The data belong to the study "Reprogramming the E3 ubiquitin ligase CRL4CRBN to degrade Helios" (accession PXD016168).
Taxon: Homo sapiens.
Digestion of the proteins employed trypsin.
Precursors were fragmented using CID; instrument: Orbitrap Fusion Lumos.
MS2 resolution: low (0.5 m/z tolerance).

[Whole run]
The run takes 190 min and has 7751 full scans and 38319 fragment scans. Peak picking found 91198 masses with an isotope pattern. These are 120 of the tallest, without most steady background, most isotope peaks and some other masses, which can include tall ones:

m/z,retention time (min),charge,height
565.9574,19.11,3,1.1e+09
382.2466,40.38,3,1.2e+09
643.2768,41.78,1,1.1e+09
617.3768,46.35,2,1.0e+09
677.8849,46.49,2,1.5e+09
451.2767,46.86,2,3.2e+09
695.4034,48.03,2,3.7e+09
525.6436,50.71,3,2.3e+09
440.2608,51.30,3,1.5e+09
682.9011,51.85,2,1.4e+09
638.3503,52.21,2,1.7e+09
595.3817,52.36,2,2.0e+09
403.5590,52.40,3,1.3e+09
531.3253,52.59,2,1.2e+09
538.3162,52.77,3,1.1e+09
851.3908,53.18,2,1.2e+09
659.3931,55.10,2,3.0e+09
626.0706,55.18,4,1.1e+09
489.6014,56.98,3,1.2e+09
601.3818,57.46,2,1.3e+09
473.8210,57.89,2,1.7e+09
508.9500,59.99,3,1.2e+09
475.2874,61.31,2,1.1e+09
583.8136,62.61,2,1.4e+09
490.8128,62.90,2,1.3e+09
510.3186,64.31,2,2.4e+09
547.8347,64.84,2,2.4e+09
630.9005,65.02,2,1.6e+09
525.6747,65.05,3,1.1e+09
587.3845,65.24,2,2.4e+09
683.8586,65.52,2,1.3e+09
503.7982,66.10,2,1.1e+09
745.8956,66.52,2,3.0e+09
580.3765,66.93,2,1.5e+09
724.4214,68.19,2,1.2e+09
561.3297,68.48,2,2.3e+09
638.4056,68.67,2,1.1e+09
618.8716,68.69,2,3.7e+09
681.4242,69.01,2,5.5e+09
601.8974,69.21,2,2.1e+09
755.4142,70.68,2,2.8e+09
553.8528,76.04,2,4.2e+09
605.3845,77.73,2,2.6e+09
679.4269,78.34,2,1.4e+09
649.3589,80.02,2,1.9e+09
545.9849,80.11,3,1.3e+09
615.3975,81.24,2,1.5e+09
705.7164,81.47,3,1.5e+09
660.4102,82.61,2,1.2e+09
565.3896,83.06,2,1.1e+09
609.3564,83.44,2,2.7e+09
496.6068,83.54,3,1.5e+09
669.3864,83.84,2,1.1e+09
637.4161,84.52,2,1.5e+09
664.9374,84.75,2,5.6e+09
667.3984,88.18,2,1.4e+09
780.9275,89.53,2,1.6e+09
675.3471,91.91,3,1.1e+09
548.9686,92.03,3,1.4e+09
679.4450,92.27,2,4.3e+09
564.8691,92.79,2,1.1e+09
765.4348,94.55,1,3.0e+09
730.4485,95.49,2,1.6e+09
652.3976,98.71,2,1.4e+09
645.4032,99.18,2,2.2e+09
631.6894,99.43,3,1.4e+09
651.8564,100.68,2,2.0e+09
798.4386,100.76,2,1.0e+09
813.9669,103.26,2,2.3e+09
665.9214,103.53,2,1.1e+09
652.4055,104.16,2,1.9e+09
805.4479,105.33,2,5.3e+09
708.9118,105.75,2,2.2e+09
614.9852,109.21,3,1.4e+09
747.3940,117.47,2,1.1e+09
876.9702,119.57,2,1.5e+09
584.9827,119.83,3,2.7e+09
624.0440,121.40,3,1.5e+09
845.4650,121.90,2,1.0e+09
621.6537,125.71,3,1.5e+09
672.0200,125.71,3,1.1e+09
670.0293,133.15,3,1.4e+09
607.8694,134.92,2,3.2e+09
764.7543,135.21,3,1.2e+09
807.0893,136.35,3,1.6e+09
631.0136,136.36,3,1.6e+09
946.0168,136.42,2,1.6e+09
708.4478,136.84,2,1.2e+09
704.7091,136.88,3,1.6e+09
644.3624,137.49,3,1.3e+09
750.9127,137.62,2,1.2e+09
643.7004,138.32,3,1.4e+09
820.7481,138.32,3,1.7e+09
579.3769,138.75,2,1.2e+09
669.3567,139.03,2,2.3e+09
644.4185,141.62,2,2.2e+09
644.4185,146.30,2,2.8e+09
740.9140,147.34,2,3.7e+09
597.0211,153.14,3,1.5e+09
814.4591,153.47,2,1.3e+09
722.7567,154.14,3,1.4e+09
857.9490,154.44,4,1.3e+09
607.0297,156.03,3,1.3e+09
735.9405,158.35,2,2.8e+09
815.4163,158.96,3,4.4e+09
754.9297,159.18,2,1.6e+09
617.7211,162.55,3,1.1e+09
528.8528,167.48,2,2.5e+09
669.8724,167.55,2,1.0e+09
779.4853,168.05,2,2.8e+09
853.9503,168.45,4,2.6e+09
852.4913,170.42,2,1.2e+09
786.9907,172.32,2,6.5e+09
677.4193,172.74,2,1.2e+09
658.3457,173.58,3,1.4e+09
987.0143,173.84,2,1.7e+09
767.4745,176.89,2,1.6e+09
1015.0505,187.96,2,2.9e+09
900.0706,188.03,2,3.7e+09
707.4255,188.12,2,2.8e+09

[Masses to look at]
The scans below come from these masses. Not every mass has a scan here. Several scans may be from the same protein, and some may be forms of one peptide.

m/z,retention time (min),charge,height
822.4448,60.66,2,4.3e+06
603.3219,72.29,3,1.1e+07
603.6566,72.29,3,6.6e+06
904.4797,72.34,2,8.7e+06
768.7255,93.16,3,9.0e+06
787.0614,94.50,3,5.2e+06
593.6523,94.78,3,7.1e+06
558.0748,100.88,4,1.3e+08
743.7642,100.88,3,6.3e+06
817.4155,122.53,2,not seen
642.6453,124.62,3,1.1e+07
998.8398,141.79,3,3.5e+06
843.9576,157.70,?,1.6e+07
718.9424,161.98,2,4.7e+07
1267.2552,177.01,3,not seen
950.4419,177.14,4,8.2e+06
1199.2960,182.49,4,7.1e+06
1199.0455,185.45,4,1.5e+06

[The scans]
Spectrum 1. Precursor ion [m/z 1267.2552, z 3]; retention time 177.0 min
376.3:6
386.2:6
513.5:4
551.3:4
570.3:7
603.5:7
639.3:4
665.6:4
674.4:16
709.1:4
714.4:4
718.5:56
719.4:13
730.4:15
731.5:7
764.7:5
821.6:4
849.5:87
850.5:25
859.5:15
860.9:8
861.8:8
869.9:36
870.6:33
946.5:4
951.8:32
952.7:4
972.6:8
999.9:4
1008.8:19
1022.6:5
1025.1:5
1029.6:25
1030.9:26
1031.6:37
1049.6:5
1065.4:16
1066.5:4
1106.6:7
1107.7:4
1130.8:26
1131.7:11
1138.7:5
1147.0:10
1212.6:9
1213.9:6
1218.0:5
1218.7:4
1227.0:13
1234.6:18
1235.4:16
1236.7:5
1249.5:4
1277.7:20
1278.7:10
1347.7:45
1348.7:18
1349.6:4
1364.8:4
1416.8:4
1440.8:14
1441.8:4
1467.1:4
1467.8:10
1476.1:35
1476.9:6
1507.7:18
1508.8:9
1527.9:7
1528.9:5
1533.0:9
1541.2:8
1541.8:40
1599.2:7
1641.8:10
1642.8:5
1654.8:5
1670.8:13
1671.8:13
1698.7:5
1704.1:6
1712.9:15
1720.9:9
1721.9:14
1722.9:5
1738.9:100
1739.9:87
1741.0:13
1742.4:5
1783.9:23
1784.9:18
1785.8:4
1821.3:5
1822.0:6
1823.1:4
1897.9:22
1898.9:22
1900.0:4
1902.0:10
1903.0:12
Assigned peaks:
386.2: b2-H2O
513.5: y2
570.3: y3
603.5: b4
674.4: b10²⁺
718.5: b5
719.4: b5 isotope
730.4: y4
731.5: y4 isotope
849.5: b6
850.5: b6 isotope
859.5: y5
869.9: y13²⁺
946.5: b7
951.8: y14²⁺
972.6: y6
1029.6: y7
1031.6: b15²⁺
1065.4: y16²⁺
1106.6: b8
1107.7: b8 isotope
1130.8: y8
1131.7: y8 isotope
1147.0: y17²⁺
1227.0: y18²⁺
1234.6: b9
1277.7: y9
1278.7: y9 isotope
1347.7: b10 or y20²⁺
1440.8: y10
1441.8: y10 isotope
1476.1: y22²⁺
1507.7: b11
1508.8: b11 isotope
1527.9: y11
1528.9: y11 isotope
1533.0: y23-H2O²⁺
1541.8: y23²⁺
1599.2: y24²⁺
1641.8: y12
1670.8: b12
1671.8: b12 isotope
1712.9: b27²⁺
1720.9: y13-H2O
1721.9: y13-NH3
1722.9: y13-NH3 isotope
1738.9: y13
1739.9: y13 isotope
1742.4: y27²⁺
1783.9: b13
1784.9: b13 isotope
1902.0: y14
1903.0: y14 isotope
Leading candidate: [TMT6plex]-SSAQDMPC[Carbamidomethyl]QIC[Carbamidomethyl]YLN[Deamidated]YPNSYFTGLEC[Carbamidomethyl]GHK[TMT6plex] 55%; [TMT6plex]-SSAQDMPC[Carbamidomethyl]QIC[Carbamidomethyl]YLNYPN[Deamidated]SYFTGLEC[Carbamidomethyl]GHK[TMT6plex] 20%; [TMT6plex]-SSAQDMPC[Carbamidomethyl]QIC[Carbamidomethyl]YLNYPNSYFTGLEC[Carbamidomethyl]GHK[TMT6plex] selected as M+1 10%
Deamidation and a 13C precursor both add about 1 Da.
From: E3 ubiquitin-protein ligase ARIH1 (ARIH1, Q9Y4X5)

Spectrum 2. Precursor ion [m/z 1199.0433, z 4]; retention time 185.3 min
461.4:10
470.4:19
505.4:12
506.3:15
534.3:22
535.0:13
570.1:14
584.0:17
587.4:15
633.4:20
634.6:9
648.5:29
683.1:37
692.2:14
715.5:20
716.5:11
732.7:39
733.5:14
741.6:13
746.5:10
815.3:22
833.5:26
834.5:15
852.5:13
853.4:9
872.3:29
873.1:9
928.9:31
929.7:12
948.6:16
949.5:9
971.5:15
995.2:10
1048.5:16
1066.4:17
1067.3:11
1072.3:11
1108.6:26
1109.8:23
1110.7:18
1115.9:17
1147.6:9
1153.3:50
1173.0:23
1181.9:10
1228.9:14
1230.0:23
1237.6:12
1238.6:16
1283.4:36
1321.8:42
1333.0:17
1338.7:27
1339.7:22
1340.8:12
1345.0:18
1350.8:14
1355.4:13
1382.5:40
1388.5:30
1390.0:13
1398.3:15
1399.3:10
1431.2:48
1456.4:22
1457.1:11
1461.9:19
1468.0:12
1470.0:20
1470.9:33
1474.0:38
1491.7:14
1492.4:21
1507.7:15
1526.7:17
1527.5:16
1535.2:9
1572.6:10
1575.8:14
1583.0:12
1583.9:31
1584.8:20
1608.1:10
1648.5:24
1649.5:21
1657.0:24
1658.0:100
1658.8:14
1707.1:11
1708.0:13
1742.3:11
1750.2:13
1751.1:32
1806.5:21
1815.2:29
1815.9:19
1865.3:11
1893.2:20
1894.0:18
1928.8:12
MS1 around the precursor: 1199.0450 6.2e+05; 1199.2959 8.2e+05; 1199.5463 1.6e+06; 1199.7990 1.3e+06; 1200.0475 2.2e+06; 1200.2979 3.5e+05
Assigned peaks:
470.4: b6²⁺
505.4: y4
534.3: b8²⁺
584.0: b9²⁺
587.4: b3
633.4: y5
648.5: b10²⁺
692.2: b11²⁺
715.5: b4
716.5: b4 isotope
741.6: b12²⁺
746.5: y6
833.5: y7
852.5: b5
928.9: b15²⁺
948.6: y8
949.5: y8 isotope
1108.6: y9
1228.9: b20²⁺
1237.6: y10
1338.7: y11
1339.7: y11 isotope
1390.0: y24²⁺ or b23-NH3²⁺
1398.3: b23²⁺
1470.0: y25²⁺
1657.0: y28²⁺
1750.2: y30²⁺
Leading candidate: [TMT6plex]-DIEQHSAGVESVFNIC[Carbamidomethyl]DVLLHDSDAC[Carbamidomethyl]ANETEC[Carbamidomethyl]DSIQQTTR 99%
From: Nesprin-2 (SYNE2, Q8WXH0)

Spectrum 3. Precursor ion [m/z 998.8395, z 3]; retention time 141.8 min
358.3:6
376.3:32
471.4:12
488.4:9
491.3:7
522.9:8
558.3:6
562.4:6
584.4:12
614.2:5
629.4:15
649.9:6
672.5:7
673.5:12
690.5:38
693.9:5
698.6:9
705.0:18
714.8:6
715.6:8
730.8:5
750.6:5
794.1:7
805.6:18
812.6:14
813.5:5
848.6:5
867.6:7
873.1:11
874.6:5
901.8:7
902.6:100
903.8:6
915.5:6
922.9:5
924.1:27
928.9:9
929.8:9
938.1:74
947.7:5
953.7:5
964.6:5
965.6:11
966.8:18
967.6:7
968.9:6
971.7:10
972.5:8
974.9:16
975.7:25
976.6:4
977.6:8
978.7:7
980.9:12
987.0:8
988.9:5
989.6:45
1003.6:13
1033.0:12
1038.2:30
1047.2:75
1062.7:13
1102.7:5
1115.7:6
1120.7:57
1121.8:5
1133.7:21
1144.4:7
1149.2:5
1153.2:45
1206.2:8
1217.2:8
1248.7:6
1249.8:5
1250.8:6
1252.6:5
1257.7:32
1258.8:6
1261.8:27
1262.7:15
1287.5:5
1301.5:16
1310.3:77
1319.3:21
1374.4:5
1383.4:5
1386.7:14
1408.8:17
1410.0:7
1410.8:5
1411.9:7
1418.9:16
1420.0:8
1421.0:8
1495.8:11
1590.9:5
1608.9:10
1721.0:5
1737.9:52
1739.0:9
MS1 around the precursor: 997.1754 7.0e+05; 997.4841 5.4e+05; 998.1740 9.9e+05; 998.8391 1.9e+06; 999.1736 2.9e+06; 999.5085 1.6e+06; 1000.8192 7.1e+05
Assigned peaks:
358.3: b1
376.3: y1
471.4: b2
488.4: b6²⁺
491.3: y2
562.4: y3
584.4: b3
629.4: y9²⁺
672.5: y4-H2O
673.5: y4-NH3
690.5: y4
693.9: y10²⁺
698.6: b4
705.0: b10²⁺
750.6: y11²⁺
794.1: y12²⁺
805.6: y5
812.6: b5
813.5: b5 isotope
867.6: y13²⁺
902.6: y6
903.8: y6 isotope
938.1: b14²⁺
971.7: y7-H2O
975.7: b6
976.6: b6 isotope
989.6: y7
1003.6: b15²⁺
1038.2: b16-H2O²⁺
1047.2: b16²⁺
1062.7: b7
1102.7: y8-H2O
1115.7: b8-H2O
1120.7: y8
1121.8: y8 isotope
1133.7: b8
1149.2: y18²⁺
1153.2: b18²⁺
1206.2: y19²⁺
1217.2: b19²⁺
1252.6: b20²⁺
1257.7: y9
1258.8: y9 isotope
1261.8: b9
1310.3: b21²⁺
1319.3: y21²⁺
1386.7: y10
1408.8: b10
1410.0: b10 isotope
1495.8: b11
1590.9: b12-H2O
1608.9: b12
1721.0: b13-NH3
1737.9: b13
1739.0: b13 isotope
Leading candidate: [TMT6plex]-QILNNYSAQFSLEHMSPDQADK[TMT6plex] 99%
From: Nesprin-2 (SYNE2, Q8WXH0)

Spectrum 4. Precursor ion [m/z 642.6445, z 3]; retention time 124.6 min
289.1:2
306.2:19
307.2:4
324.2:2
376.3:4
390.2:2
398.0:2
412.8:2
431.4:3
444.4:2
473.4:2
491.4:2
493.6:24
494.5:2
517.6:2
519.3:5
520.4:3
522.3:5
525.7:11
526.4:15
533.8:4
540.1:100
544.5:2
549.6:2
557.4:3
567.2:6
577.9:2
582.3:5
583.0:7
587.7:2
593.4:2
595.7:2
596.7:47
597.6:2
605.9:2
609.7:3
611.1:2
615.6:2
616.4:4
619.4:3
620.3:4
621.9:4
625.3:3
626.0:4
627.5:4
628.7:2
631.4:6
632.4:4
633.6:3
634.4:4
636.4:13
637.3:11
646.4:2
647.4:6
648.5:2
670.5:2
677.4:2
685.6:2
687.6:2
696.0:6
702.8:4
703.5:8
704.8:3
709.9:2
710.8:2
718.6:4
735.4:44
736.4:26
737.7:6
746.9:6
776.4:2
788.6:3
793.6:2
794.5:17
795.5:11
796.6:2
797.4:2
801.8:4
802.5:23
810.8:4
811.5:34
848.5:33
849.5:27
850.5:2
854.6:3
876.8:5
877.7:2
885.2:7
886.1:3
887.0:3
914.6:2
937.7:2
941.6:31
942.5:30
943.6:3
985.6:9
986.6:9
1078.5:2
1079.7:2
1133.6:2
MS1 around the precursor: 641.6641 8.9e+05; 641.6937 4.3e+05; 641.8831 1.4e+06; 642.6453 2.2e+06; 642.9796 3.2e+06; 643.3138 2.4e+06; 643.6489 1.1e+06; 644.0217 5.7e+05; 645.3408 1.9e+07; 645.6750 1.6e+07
Assigned peaks:
306.2: y2
493.6: y8²⁺
519.3: b2
522.3: y4
540.1: b6²⁺
596.7: b7²⁺
636.4: y5
647.4: b3
648.5: b3 isotope
735.4: y6
736.4: y6 isotope
776.4: b4-H2O
794.5: b4
848.5: y7
941.6: b5
985.6: y8
Leading candidate: [TMT6plex]-C[Carbamidomethyl]EQFFHLVNSEMR 99%
From: Fanconi anemia group A protein (FANCA, O15360)

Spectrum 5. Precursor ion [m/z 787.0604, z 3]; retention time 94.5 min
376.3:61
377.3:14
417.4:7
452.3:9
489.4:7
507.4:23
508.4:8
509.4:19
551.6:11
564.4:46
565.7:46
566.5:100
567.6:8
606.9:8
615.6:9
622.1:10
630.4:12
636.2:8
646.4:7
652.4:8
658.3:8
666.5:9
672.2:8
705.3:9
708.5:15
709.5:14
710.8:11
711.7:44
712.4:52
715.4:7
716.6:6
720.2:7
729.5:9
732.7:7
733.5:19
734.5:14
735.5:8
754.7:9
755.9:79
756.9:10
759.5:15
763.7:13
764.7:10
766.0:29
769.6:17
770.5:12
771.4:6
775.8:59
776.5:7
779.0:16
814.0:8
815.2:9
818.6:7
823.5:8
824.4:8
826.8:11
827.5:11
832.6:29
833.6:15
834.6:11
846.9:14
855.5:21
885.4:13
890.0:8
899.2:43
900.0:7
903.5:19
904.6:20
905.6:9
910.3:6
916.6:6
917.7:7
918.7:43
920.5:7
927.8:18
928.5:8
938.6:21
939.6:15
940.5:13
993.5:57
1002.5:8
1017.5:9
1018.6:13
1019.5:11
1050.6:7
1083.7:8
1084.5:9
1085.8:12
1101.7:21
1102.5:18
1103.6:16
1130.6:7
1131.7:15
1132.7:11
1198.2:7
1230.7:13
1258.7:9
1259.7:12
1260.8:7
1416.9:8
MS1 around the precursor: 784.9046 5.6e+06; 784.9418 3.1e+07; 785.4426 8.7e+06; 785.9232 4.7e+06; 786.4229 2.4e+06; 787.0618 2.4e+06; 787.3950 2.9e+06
Assigned peaks:
376.3: y1
489.4: y2-H2O
507.4: y2
508.4: y2 isotope
551.6: y8²⁺
564.4: y3
565.7: b8²⁺
615.6: y9²⁺
672.2: y10²⁺
708.5: y5
711.7: b10²⁺
715.4: b4-H2O
733.5: b4
814.0: y13²⁺
823.5: y6
826.8: b12²⁺
832.6: b5
833.6: b5 isotope
903.5: b6
920.5: y7-H2O
938.6: y7
939.6: y7 isotope
1017.5: b7
1083.7: y8-H2O
1101.7: y8
1102.5: y8 isotope
1130.6: b8
1258.7: b9
Leading candidate: [TMT6plex]-M[Oxidation]QEVVANLQYDDGSGMK[TMT6plex] 99%
From: DNA damage-binding protein 1 (DDB1, Q16531)

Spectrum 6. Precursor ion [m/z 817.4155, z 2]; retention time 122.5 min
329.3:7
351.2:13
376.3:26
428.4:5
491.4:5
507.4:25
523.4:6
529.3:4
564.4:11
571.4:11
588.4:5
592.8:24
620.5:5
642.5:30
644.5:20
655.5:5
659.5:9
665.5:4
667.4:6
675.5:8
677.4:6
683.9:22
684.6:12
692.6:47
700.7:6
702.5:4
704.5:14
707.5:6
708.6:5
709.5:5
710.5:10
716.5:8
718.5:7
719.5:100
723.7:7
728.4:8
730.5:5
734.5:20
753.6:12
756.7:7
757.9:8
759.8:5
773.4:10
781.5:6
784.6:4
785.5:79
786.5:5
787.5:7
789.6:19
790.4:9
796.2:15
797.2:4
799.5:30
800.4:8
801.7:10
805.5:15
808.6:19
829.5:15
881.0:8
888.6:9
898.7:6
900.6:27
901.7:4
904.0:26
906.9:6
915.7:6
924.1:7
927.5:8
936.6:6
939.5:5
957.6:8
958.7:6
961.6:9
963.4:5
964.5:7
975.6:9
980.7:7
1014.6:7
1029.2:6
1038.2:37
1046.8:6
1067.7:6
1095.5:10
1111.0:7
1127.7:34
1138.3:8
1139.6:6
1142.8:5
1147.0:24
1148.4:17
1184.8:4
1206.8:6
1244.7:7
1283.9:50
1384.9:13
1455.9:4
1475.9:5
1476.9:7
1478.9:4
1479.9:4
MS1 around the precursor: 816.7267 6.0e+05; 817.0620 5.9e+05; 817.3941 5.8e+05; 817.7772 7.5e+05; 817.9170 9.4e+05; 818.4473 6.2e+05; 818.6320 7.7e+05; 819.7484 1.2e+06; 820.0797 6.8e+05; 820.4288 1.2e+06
Assigned peaks:
351.2: y3
507.4: y5
571.4: b3-NH3
588.4: b3
620.5: y6
659.5: b4
677.4: y7
734.5: y8
787.5: y9-H2O
801.7: a6
805.5: y9
808.6: p-H2O²⁺
829.5: b6
900.6: b7
901.7: b7 isotope
939.5: b8-H2O
975.6: y11
1014.6: b9
1046.8: y12
1127.7: b10
1184.8: b11
1244.7: y14
1283.9: b12
1384.9: b13
1455.9: b14
Leading candidate: [TMT6plex]-C[Carbamidomethyl]PTAGLAGGLGVTAC[Carbamidomethyl] 99%
From: Transmembrane protein 201 (TMEM201, Q5SNT2)

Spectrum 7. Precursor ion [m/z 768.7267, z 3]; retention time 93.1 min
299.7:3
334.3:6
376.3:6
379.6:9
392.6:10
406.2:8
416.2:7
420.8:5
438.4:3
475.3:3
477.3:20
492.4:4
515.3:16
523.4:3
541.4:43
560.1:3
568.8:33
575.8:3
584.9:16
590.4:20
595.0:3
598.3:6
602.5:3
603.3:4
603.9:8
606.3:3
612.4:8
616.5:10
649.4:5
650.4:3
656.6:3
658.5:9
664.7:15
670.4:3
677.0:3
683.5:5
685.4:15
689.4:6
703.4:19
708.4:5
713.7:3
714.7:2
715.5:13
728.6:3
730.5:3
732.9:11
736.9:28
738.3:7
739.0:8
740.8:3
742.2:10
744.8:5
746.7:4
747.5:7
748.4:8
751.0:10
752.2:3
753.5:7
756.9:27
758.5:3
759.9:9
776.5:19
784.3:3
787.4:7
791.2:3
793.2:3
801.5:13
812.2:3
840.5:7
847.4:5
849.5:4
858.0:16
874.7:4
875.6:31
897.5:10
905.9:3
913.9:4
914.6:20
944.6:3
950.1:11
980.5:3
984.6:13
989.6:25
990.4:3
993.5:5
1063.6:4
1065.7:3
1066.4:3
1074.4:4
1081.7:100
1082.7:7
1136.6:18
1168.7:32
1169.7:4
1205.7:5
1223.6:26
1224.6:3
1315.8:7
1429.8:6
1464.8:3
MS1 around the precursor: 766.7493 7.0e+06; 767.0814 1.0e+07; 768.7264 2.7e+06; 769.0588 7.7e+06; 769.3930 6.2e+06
Assigned peaks:
406.2: y4
416.2: b2
420.8: y8²⁺
477.3: y5
515.3: b3
541.4: y11²⁺
568.8: b8²⁺
584.9: y12²⁺
590.4: y6
598.3: b4-H2O
612.4: b9²⁺
616.5: b4
658.5: y13²⁺
685.4: y7-H2O
703.4: y7
715.5: y14²⁺
732.9: b12²⁺
748.4: a5
776.5: b5
801.5: b13²⁺
840.5: y8
858.0: b14²⁺
875.6: b6
897.5: y9
914.6: b15²⁺
950.1: b16²⁺
980.5: y19²⁺
984.6: y10
989.6: b7
990.4: b7 isotope
993.5: b17²⁺
1063.6: y11-H2O
1065.7: b19²⁺
1081.7: y11
1082.7: y11 isotope
1136.6: b8
1168.7: y12
1169.7: y12 isotope
1205.7: b9-H2O
1223.6: b9
1224.6: b9 isotope
1315.8: y13
1429.8: y14
1464.8: b12
Leading candidate: [TMT6plex]-DAVTC[Carbamidomethyl]VNFSPSGHLLASGSR 99%
From: POC1 centriolar protein homolog A (POC1A, Q8NBT0)

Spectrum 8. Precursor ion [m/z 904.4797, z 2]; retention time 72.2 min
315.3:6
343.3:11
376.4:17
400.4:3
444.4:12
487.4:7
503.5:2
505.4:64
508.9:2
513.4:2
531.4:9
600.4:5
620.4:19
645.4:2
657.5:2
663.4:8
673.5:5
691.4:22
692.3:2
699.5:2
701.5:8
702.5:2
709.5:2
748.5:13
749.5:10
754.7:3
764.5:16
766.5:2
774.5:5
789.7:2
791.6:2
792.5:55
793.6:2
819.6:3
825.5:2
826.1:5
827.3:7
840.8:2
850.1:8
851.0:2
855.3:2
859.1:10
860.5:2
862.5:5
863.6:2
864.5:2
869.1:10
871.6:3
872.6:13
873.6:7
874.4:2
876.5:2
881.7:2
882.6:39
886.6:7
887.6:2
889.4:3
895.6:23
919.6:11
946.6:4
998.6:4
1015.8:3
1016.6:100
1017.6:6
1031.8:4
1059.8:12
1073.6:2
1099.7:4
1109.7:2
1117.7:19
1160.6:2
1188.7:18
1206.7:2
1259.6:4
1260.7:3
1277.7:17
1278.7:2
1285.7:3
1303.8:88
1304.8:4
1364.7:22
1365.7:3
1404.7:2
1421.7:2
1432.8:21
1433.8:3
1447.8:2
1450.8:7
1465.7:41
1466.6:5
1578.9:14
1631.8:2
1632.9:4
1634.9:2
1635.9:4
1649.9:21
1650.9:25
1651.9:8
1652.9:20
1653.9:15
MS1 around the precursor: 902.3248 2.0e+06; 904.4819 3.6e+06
Assigned peaks:
315.3: a1
343.3: b1
376.4: y1
444.4: b2
487.4: y2-H2O
503.5: a3
505.4: y2
513.4: b3-H2O
531.4: b3
620.4: y3
663.4: a4
673.5: b4-H2O
691.4: b4
692.3: b4 isotope
749.5: y4
764.5: a5
774.5: b5-H2O
792.5: b5
793.6: b5 isotope
862.5: y5
863.6: y5 isotope
871.6: b6-H2O
889.4: b6
895.6: p-H2O²⁺
919.6: y6
946.6: b7
998.6: y7-H2O
1016.6: y7
1017.6: y7 isotope
1099.7: y8-H2O
1117.7: y8
1188.7: b9
1259.6: y9-H2O
1277.7: y9
1278.7: y9 isotope
1285.7: b10-H2O
1303.8: b10
1304.8: b10 isotope
1364.7: y10
1365.7: y10 isotope
1432.8: b11
1433.8: b11 isotope
1447.8: y11-H2O
1465.7: y11
1466.6: y11 isotope
Leading candidate: [TMT6plex]-LTSC[Carbamidomethyl]TPGLEDEK[TMT6plex] 99%
From: Nesprin-2 (SYNE2, Q8WXH0)

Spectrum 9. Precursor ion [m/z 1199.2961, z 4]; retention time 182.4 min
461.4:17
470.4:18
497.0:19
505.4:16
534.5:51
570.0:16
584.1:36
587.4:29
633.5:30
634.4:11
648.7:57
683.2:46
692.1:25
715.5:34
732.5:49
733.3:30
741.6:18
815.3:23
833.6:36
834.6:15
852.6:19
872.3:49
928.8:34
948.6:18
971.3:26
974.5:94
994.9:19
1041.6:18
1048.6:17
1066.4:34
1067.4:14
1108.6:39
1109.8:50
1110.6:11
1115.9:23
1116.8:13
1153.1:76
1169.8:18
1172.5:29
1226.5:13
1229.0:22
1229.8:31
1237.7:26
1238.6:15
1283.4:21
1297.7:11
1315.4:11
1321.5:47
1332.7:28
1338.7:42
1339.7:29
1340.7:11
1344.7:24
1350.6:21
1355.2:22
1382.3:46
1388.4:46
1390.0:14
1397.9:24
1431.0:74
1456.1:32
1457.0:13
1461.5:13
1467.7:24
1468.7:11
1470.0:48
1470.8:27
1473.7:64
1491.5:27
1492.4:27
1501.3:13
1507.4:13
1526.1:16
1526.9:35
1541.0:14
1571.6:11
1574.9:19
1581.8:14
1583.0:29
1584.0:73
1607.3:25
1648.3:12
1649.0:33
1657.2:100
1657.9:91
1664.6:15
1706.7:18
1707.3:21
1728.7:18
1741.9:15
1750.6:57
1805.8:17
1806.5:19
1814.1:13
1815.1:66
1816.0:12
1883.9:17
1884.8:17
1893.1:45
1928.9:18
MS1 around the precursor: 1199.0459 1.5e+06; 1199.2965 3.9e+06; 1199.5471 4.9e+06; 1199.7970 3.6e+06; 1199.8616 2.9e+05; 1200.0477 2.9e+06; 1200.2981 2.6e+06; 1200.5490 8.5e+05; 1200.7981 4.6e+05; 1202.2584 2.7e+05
Compared with scan 2, the neutral mass is about 1.01 Da heavier. Shared peaks include that scan's y7, y8, y9, y10, y11, y25²⁺, y28²⁺ and y30²⁺.
Assigned peaks:
470.4: b6²⁺
505.4: y4
534.5: b8²⁺
584.1: b9²⁺
587.4: b3
633.5: y5
634.4: y5 isotope
648.7: b10²⁺
692.1: b11²⁺
715.5: b4
741.6: b12²⁺
815.3: b13²⁺
833.6: y7
834.6: y7 isotope
852.6: b5
948.6: y8
1048.6: b26³⁺
1108.6: y9
1153.1: b29³⁺
1169.8: y20²⁺
1226.5: y21²⁺
1237.7: y10
1238.6: y10 isotope
1297.7: b21²⁺
1321.5: b33³⁺
1338.7: y11
1339.7: y11 isotope
1350.6: b34³⁺
1355.2: b22²⁺
1388.4: b35³⁺
1390.0: y24²⁺ or b23-H2O²⁺
1431.0: b36³⁺
1456.1: b24²⁺
1467.7: y12
1468.7: y12 isotope
1470.0: y25²⁺
1473.7: b37³⁺
1507.4: b38³⁺
1541.0: b39³⁺
1574.9: y27-H2O²⁺
1581.8: y13
1584.0: y27²⁺
1607.3: b27²⁺
1657.2: y28²⁺
1664.6: b28²⁺
1728.7: b29²⁺
1750.6: y30²⁺
1815.1: y31²⁺
1883.9: y16
1884.8: y16 isotope
1893.1: y33²⁺
Leading candidate: [TMT6plex]-DIEQHSAGVESVFN[Deamidated]IC[Carbamidomethyl]DVLLHDSDAC[Carbamidomethyl]ANETEC[Carbamidomethyl]DSIQQTTR 75%
From: Nesprin-2 (SYNE2, Q8WXH0), if the peptide is right

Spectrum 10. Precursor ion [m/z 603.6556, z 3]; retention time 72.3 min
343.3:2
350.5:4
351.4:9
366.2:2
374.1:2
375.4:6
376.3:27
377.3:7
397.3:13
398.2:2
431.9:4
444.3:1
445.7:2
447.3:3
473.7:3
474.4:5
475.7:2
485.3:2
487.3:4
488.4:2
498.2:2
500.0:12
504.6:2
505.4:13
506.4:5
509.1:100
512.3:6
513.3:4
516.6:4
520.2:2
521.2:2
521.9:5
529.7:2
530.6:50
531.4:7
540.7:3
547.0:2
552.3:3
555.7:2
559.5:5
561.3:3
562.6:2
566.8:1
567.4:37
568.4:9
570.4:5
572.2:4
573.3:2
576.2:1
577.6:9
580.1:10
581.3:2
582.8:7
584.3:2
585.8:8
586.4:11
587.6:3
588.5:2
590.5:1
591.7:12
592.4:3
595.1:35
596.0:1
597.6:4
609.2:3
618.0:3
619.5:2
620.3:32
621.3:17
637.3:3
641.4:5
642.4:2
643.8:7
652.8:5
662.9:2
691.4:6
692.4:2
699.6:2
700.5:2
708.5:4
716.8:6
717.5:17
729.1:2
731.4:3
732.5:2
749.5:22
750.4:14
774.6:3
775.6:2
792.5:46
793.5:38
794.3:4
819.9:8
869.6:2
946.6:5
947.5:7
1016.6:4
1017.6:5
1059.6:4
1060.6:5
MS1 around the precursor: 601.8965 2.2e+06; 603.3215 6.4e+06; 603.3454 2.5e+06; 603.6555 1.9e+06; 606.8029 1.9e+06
Assigned peaks:
376.3: y1
377.3: y1 isotope
500.0: y7-H2O²⁺
505.4: y2
506.4: y2 isotope
509.1: y7²⁺
530.6: b8²⁺
585.8: b9-H2O²⁺
595.1: b9²⁺
620.3: y3
621.3: y3 isotope
691.4: b4
692.4: b4 isotope
731.4: y4-H2O
732.5: y4-H2O isotope
749.5: y4
750.4: y4 isotope
792.5: b5
946.6: b7
1016.6: y7
1059.6: b8
Leading candidate: [TMT6plex]-LTSC[Carbamidomethyl]TPGLEDEK[TMT6plex] selected as M+1 99%
From: Nesprin-2 (SYNE2, Q8WXH0)

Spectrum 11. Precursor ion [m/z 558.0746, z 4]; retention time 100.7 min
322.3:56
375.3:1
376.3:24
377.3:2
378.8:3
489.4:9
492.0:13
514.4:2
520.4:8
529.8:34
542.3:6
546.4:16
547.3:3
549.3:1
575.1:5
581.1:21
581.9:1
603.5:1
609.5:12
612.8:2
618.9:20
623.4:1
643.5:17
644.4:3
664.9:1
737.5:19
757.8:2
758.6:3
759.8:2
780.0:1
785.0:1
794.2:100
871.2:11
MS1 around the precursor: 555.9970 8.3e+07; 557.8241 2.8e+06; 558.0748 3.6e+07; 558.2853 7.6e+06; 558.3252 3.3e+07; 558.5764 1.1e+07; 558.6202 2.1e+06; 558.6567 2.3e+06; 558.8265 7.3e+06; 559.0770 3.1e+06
Assigned peaks:
322.3: y4²⁺
376.3: y1
377.3: y1 isotope
378.8: y5²⁺
489.4: y2
492.0: b12³⁺
514.4: b3
529.8: b13³⁺
546.4: y3
547.3: y3 isotope
581.1: b15³⁺
618.9: b16³⁺
643.5: y4
644.4: y4 isotope
737.5: b12²⁺
794.2: b13²⁺
871.2: b15²⁺
Leading candidate: [TMT6plex]-NGIGIHEHASIDLPGIK[TMT6plex] 99%
From: DNA damage-binding protein 1 (DDB1, Q16531)

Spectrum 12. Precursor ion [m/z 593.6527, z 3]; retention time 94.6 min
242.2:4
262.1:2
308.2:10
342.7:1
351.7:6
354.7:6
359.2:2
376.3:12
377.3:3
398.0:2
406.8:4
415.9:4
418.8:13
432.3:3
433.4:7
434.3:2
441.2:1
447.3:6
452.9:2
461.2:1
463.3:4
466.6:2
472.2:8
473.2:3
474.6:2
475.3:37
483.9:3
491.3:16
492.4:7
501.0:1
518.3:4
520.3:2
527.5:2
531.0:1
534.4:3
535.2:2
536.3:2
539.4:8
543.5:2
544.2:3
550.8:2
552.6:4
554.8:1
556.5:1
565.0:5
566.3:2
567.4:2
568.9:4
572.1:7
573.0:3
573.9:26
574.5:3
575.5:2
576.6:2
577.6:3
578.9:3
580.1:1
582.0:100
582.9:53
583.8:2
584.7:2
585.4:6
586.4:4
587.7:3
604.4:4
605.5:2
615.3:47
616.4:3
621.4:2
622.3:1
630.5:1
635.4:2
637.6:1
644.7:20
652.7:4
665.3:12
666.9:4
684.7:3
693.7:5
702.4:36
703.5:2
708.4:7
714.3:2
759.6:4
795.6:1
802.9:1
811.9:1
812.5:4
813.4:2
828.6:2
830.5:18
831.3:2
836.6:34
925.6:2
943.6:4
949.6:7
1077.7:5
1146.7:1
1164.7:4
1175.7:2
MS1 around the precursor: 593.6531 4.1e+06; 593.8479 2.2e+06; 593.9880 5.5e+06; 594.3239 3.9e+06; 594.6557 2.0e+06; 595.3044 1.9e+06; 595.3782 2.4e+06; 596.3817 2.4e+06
Assigned peaks:
376.3: y1
377.3: y1 isotope
406.8: b5-H2O²⁺
415.9: b5²⁺
418.8: y5²⁺
475.3: y6²⁺
539.4: y7²⁺
702.4: b10²⁺ or b4
830.5: b5
831.3: b5 isotope
836.6: y5
943.6: b6
949.6: y6
1077.7: y7
Leading candidate: [TMT6plex]-DMEPQLAEM[Oxidation]IK[TMT6plex] 90%
From: Nesprin-2 (SYNE2, Q8WXH0)

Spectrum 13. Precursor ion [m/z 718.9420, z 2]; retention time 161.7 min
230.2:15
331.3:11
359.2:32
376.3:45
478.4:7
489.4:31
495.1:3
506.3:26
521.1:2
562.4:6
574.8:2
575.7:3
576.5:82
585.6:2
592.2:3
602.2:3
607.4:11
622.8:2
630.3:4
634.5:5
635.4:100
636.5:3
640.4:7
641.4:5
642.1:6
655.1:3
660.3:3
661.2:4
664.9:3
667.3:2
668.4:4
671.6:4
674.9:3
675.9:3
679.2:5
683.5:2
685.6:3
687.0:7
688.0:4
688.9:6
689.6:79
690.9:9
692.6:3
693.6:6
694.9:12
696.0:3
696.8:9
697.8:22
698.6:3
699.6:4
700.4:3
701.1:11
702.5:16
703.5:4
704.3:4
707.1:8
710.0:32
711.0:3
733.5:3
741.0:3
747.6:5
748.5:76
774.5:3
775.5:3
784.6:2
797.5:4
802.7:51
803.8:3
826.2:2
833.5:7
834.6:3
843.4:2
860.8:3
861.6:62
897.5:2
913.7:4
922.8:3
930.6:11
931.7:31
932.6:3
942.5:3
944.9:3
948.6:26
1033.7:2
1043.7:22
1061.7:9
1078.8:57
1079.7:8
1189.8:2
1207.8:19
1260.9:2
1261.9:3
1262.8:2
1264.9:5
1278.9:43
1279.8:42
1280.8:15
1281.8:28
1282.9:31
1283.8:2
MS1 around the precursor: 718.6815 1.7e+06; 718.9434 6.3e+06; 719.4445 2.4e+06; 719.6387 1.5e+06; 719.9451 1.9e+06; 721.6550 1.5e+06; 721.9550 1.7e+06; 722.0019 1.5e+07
Assigned peaks:
331.3: a1
359.2: b1
376.3: y1
478.4: a2
489.4: y2
506.3: b2
576.5: y3
607.4: a3
635.4: b3
636.5: b3 isotope
671.6: y4-H2O
689.6: y4
710.0: p-H2O²⁺
748.5: b4
784.6: y5-H2O
802.7: y5
803.8: y5 isotope
861.6: b5
913.7: y6-H2O
930.6: b6-H2O
931.7: y6
932.6: y6 isotope
948.6: b6
1033.7: a7
1043.7: b7-H2O
1061.7: b7
1078.8: y7
1079.7: y7 isotope
Leading candidate: [TMT6plex]-EFEIISLK[TMT6plex] 99%
From: Nesprin-2 (SYNE2, Q8WXH0)

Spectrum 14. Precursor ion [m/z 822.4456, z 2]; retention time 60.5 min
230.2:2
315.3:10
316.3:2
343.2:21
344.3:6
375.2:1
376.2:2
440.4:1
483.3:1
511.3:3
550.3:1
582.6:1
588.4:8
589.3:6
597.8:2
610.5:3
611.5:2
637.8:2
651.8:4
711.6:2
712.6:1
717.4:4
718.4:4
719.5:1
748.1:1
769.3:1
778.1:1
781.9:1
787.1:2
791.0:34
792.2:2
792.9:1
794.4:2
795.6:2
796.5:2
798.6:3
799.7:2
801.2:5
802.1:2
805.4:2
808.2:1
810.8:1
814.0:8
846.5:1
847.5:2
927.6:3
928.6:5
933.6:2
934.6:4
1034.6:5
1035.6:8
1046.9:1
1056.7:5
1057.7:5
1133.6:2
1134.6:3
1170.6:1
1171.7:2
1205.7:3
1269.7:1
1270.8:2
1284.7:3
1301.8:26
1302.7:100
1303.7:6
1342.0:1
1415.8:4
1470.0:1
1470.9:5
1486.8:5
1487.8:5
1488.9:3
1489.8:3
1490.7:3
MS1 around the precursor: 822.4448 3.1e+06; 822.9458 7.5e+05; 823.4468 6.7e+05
Assigned peaks:
315.3: a1
343.2: b1
511.3: b3
588.4: y6
610.5: b4
711.6: b5
712.6: b5 isotope
717.4: y7
798.6: b6
799.7: b6 isotope
927.6: b7
933.6: y9
1034.6: y10
1056.7: b8
1133.6: y11
1284.7: y13-NH3
1301.8: y13
Leading candidate: [TMT6plex]-LPAVTSEEGGVAER 99%
From: Nesprin-2 (SYNE2, Q8WXH0)

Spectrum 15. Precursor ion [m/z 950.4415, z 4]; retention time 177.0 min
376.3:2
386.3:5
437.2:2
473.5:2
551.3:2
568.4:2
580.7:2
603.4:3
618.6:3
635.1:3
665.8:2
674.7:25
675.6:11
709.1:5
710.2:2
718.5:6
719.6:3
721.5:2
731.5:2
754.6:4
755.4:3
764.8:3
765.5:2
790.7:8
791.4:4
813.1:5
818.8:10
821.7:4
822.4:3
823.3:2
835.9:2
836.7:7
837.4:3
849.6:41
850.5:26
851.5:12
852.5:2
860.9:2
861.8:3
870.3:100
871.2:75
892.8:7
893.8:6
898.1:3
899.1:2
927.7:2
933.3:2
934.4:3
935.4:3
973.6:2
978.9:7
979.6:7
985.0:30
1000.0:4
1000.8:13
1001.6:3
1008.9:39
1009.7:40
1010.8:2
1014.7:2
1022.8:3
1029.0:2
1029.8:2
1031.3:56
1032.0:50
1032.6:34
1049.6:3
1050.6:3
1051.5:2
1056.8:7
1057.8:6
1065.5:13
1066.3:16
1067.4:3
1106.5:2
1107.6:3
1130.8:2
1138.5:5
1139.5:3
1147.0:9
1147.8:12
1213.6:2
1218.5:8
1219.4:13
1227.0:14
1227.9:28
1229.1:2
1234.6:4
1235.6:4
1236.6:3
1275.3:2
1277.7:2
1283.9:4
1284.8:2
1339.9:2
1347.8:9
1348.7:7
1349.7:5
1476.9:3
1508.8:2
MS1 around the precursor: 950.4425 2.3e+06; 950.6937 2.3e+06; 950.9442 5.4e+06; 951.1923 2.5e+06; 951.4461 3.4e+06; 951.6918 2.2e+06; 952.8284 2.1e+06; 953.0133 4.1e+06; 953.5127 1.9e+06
Assigned peaks:
386.3: b2-H2O
603.4: b4
674.7: b10²⁺
718.5: b5
719.6: b5 isotope
849.6: b6
850.5: b6 isotope
870.3: y13²⁺
1008.9: y15²⁺
1031.3: b15²⁺
1065.5: y16²⁺
1066.3: y24³⁺
1106.5: b8
1147.0: y17²⁺
1227.0: y18²⁺
1234.6: b9
1235.6: b9 isotope
1277.7: y9
Leading candidate: [TMT6plex]-SSAQDMPC[Carbamidomethyl]QIC[Carbamidomethyl]YLNYPNSYFTGLEC[Carbamidomethyl]GHK[TMT6plex] 99%
From: E3 ubiquitin-protein ligase ARIH1 (ARIH1, Q9Y4X5)

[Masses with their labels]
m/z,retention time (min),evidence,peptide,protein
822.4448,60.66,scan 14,[TMT6plex]-LPAVTSEEGGVAER,SYNE2
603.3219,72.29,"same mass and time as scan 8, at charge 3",[TMT6plex]-LTSC[Carbamidomethyl]TPGLEDEK[TMT6plex],SYNE2
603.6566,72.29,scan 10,[TMT6plex]-LTSC[Carbamidomethyl]TPGLEDEK[TMT6plex] selected as M+1,SYNE2
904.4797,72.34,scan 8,[TMT6plex]-LTSC[Carbamidomethyl]TPGLEDEK[TMT6plex],SYNE2
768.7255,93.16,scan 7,[TMT6plex]-DAVTC[Carbamidomethyl]VNFSPSGHLLASGSR,POC1A
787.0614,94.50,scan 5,[TMT6plex]-M[Oxidation]QEVVANLQYDDGSGMK[TMT6plex],DDB1
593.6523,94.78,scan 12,[TMT6plex]-DMEPQLAEM[Oxidation]IK[TMT6plex],SYNE2
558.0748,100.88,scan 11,[TMT6plex]-NGIGIHEHASIDLPGIK[TMT6plex],DDB1
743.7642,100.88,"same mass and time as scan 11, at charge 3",[TMT6plex]-NGIGIHEHASIDLPGIK[TMT6plex],DDB1
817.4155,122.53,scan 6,[TMT6plex]-C[Carbamidomethyl]PTAGLAGGLGVTAC[Carbamidomethyl],TMEM201
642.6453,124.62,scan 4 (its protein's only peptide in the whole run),[TMT6plex]-C[Carbamidomethyl]EQFFHLVNSEMR,FANCA (rests on one peptide)
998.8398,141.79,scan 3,[TMT6plex]-QILNNYSAQFSLEHMSPDQADK[TMT6plex],SYNE2
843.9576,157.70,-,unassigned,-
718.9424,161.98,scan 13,[TMT6plex]-EFEIISLK[TMT6plex],SYNE2
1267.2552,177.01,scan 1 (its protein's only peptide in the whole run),[TMT6plex]-SSAQDMPC[Carbamidomethyl]QIC[Carbamidomethyl]YLN[Deamidated]YPNSYFTGLEC[Carbamidomethyl]GHK[TMT6plex] (uncertain),ARIH1 (rests on one peptide)
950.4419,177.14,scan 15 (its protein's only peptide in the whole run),[TMT6plex]-SSAQDMPC[Carbamidomethyl]QIC[Carbamidomethyl]YLNYPNSYFTGLEC[Carbamidomethyl]GHK[TMT6plex],ARIH1 (rests on one peptide)
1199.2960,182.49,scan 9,[TMT6plex]-DIEQHSAGVESVFN[Deamidated]IC[Carbamidomethyl]DVLLHDSDAC[Carbamidomethyl]ANETEC[Carbamidomethyl]DSIQQTTR (uncertain),"SYNE2, if the peptide is right"
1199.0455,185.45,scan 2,[TMT6plex]-DIEQHSAGVESVFNIC[Carbamidomethyl]DVLLHDSDAC[Carbamidomethyl]ANETEC[Carbamidomethyl]DSIQQTTR,SYNE2

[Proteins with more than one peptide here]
- Scans 2, 3, 8, 10, 12, 13 and 14: 6 peptides of Nesprin-2 (SYNE2, Q8WXH0). These scans cover residues 1172-1179, 4010-4031, 4083-4096, 5793-5803, 6072-6111 and 6347-6358 of its 6885 residues. Scan 9 may belong here too.
- Scans 5 and 11: 2 peptides of DNA damage-binding protein 1 (DDB1, Q16531). These scans cover residues 392-408 and 1105-1121 of its 1140 residues.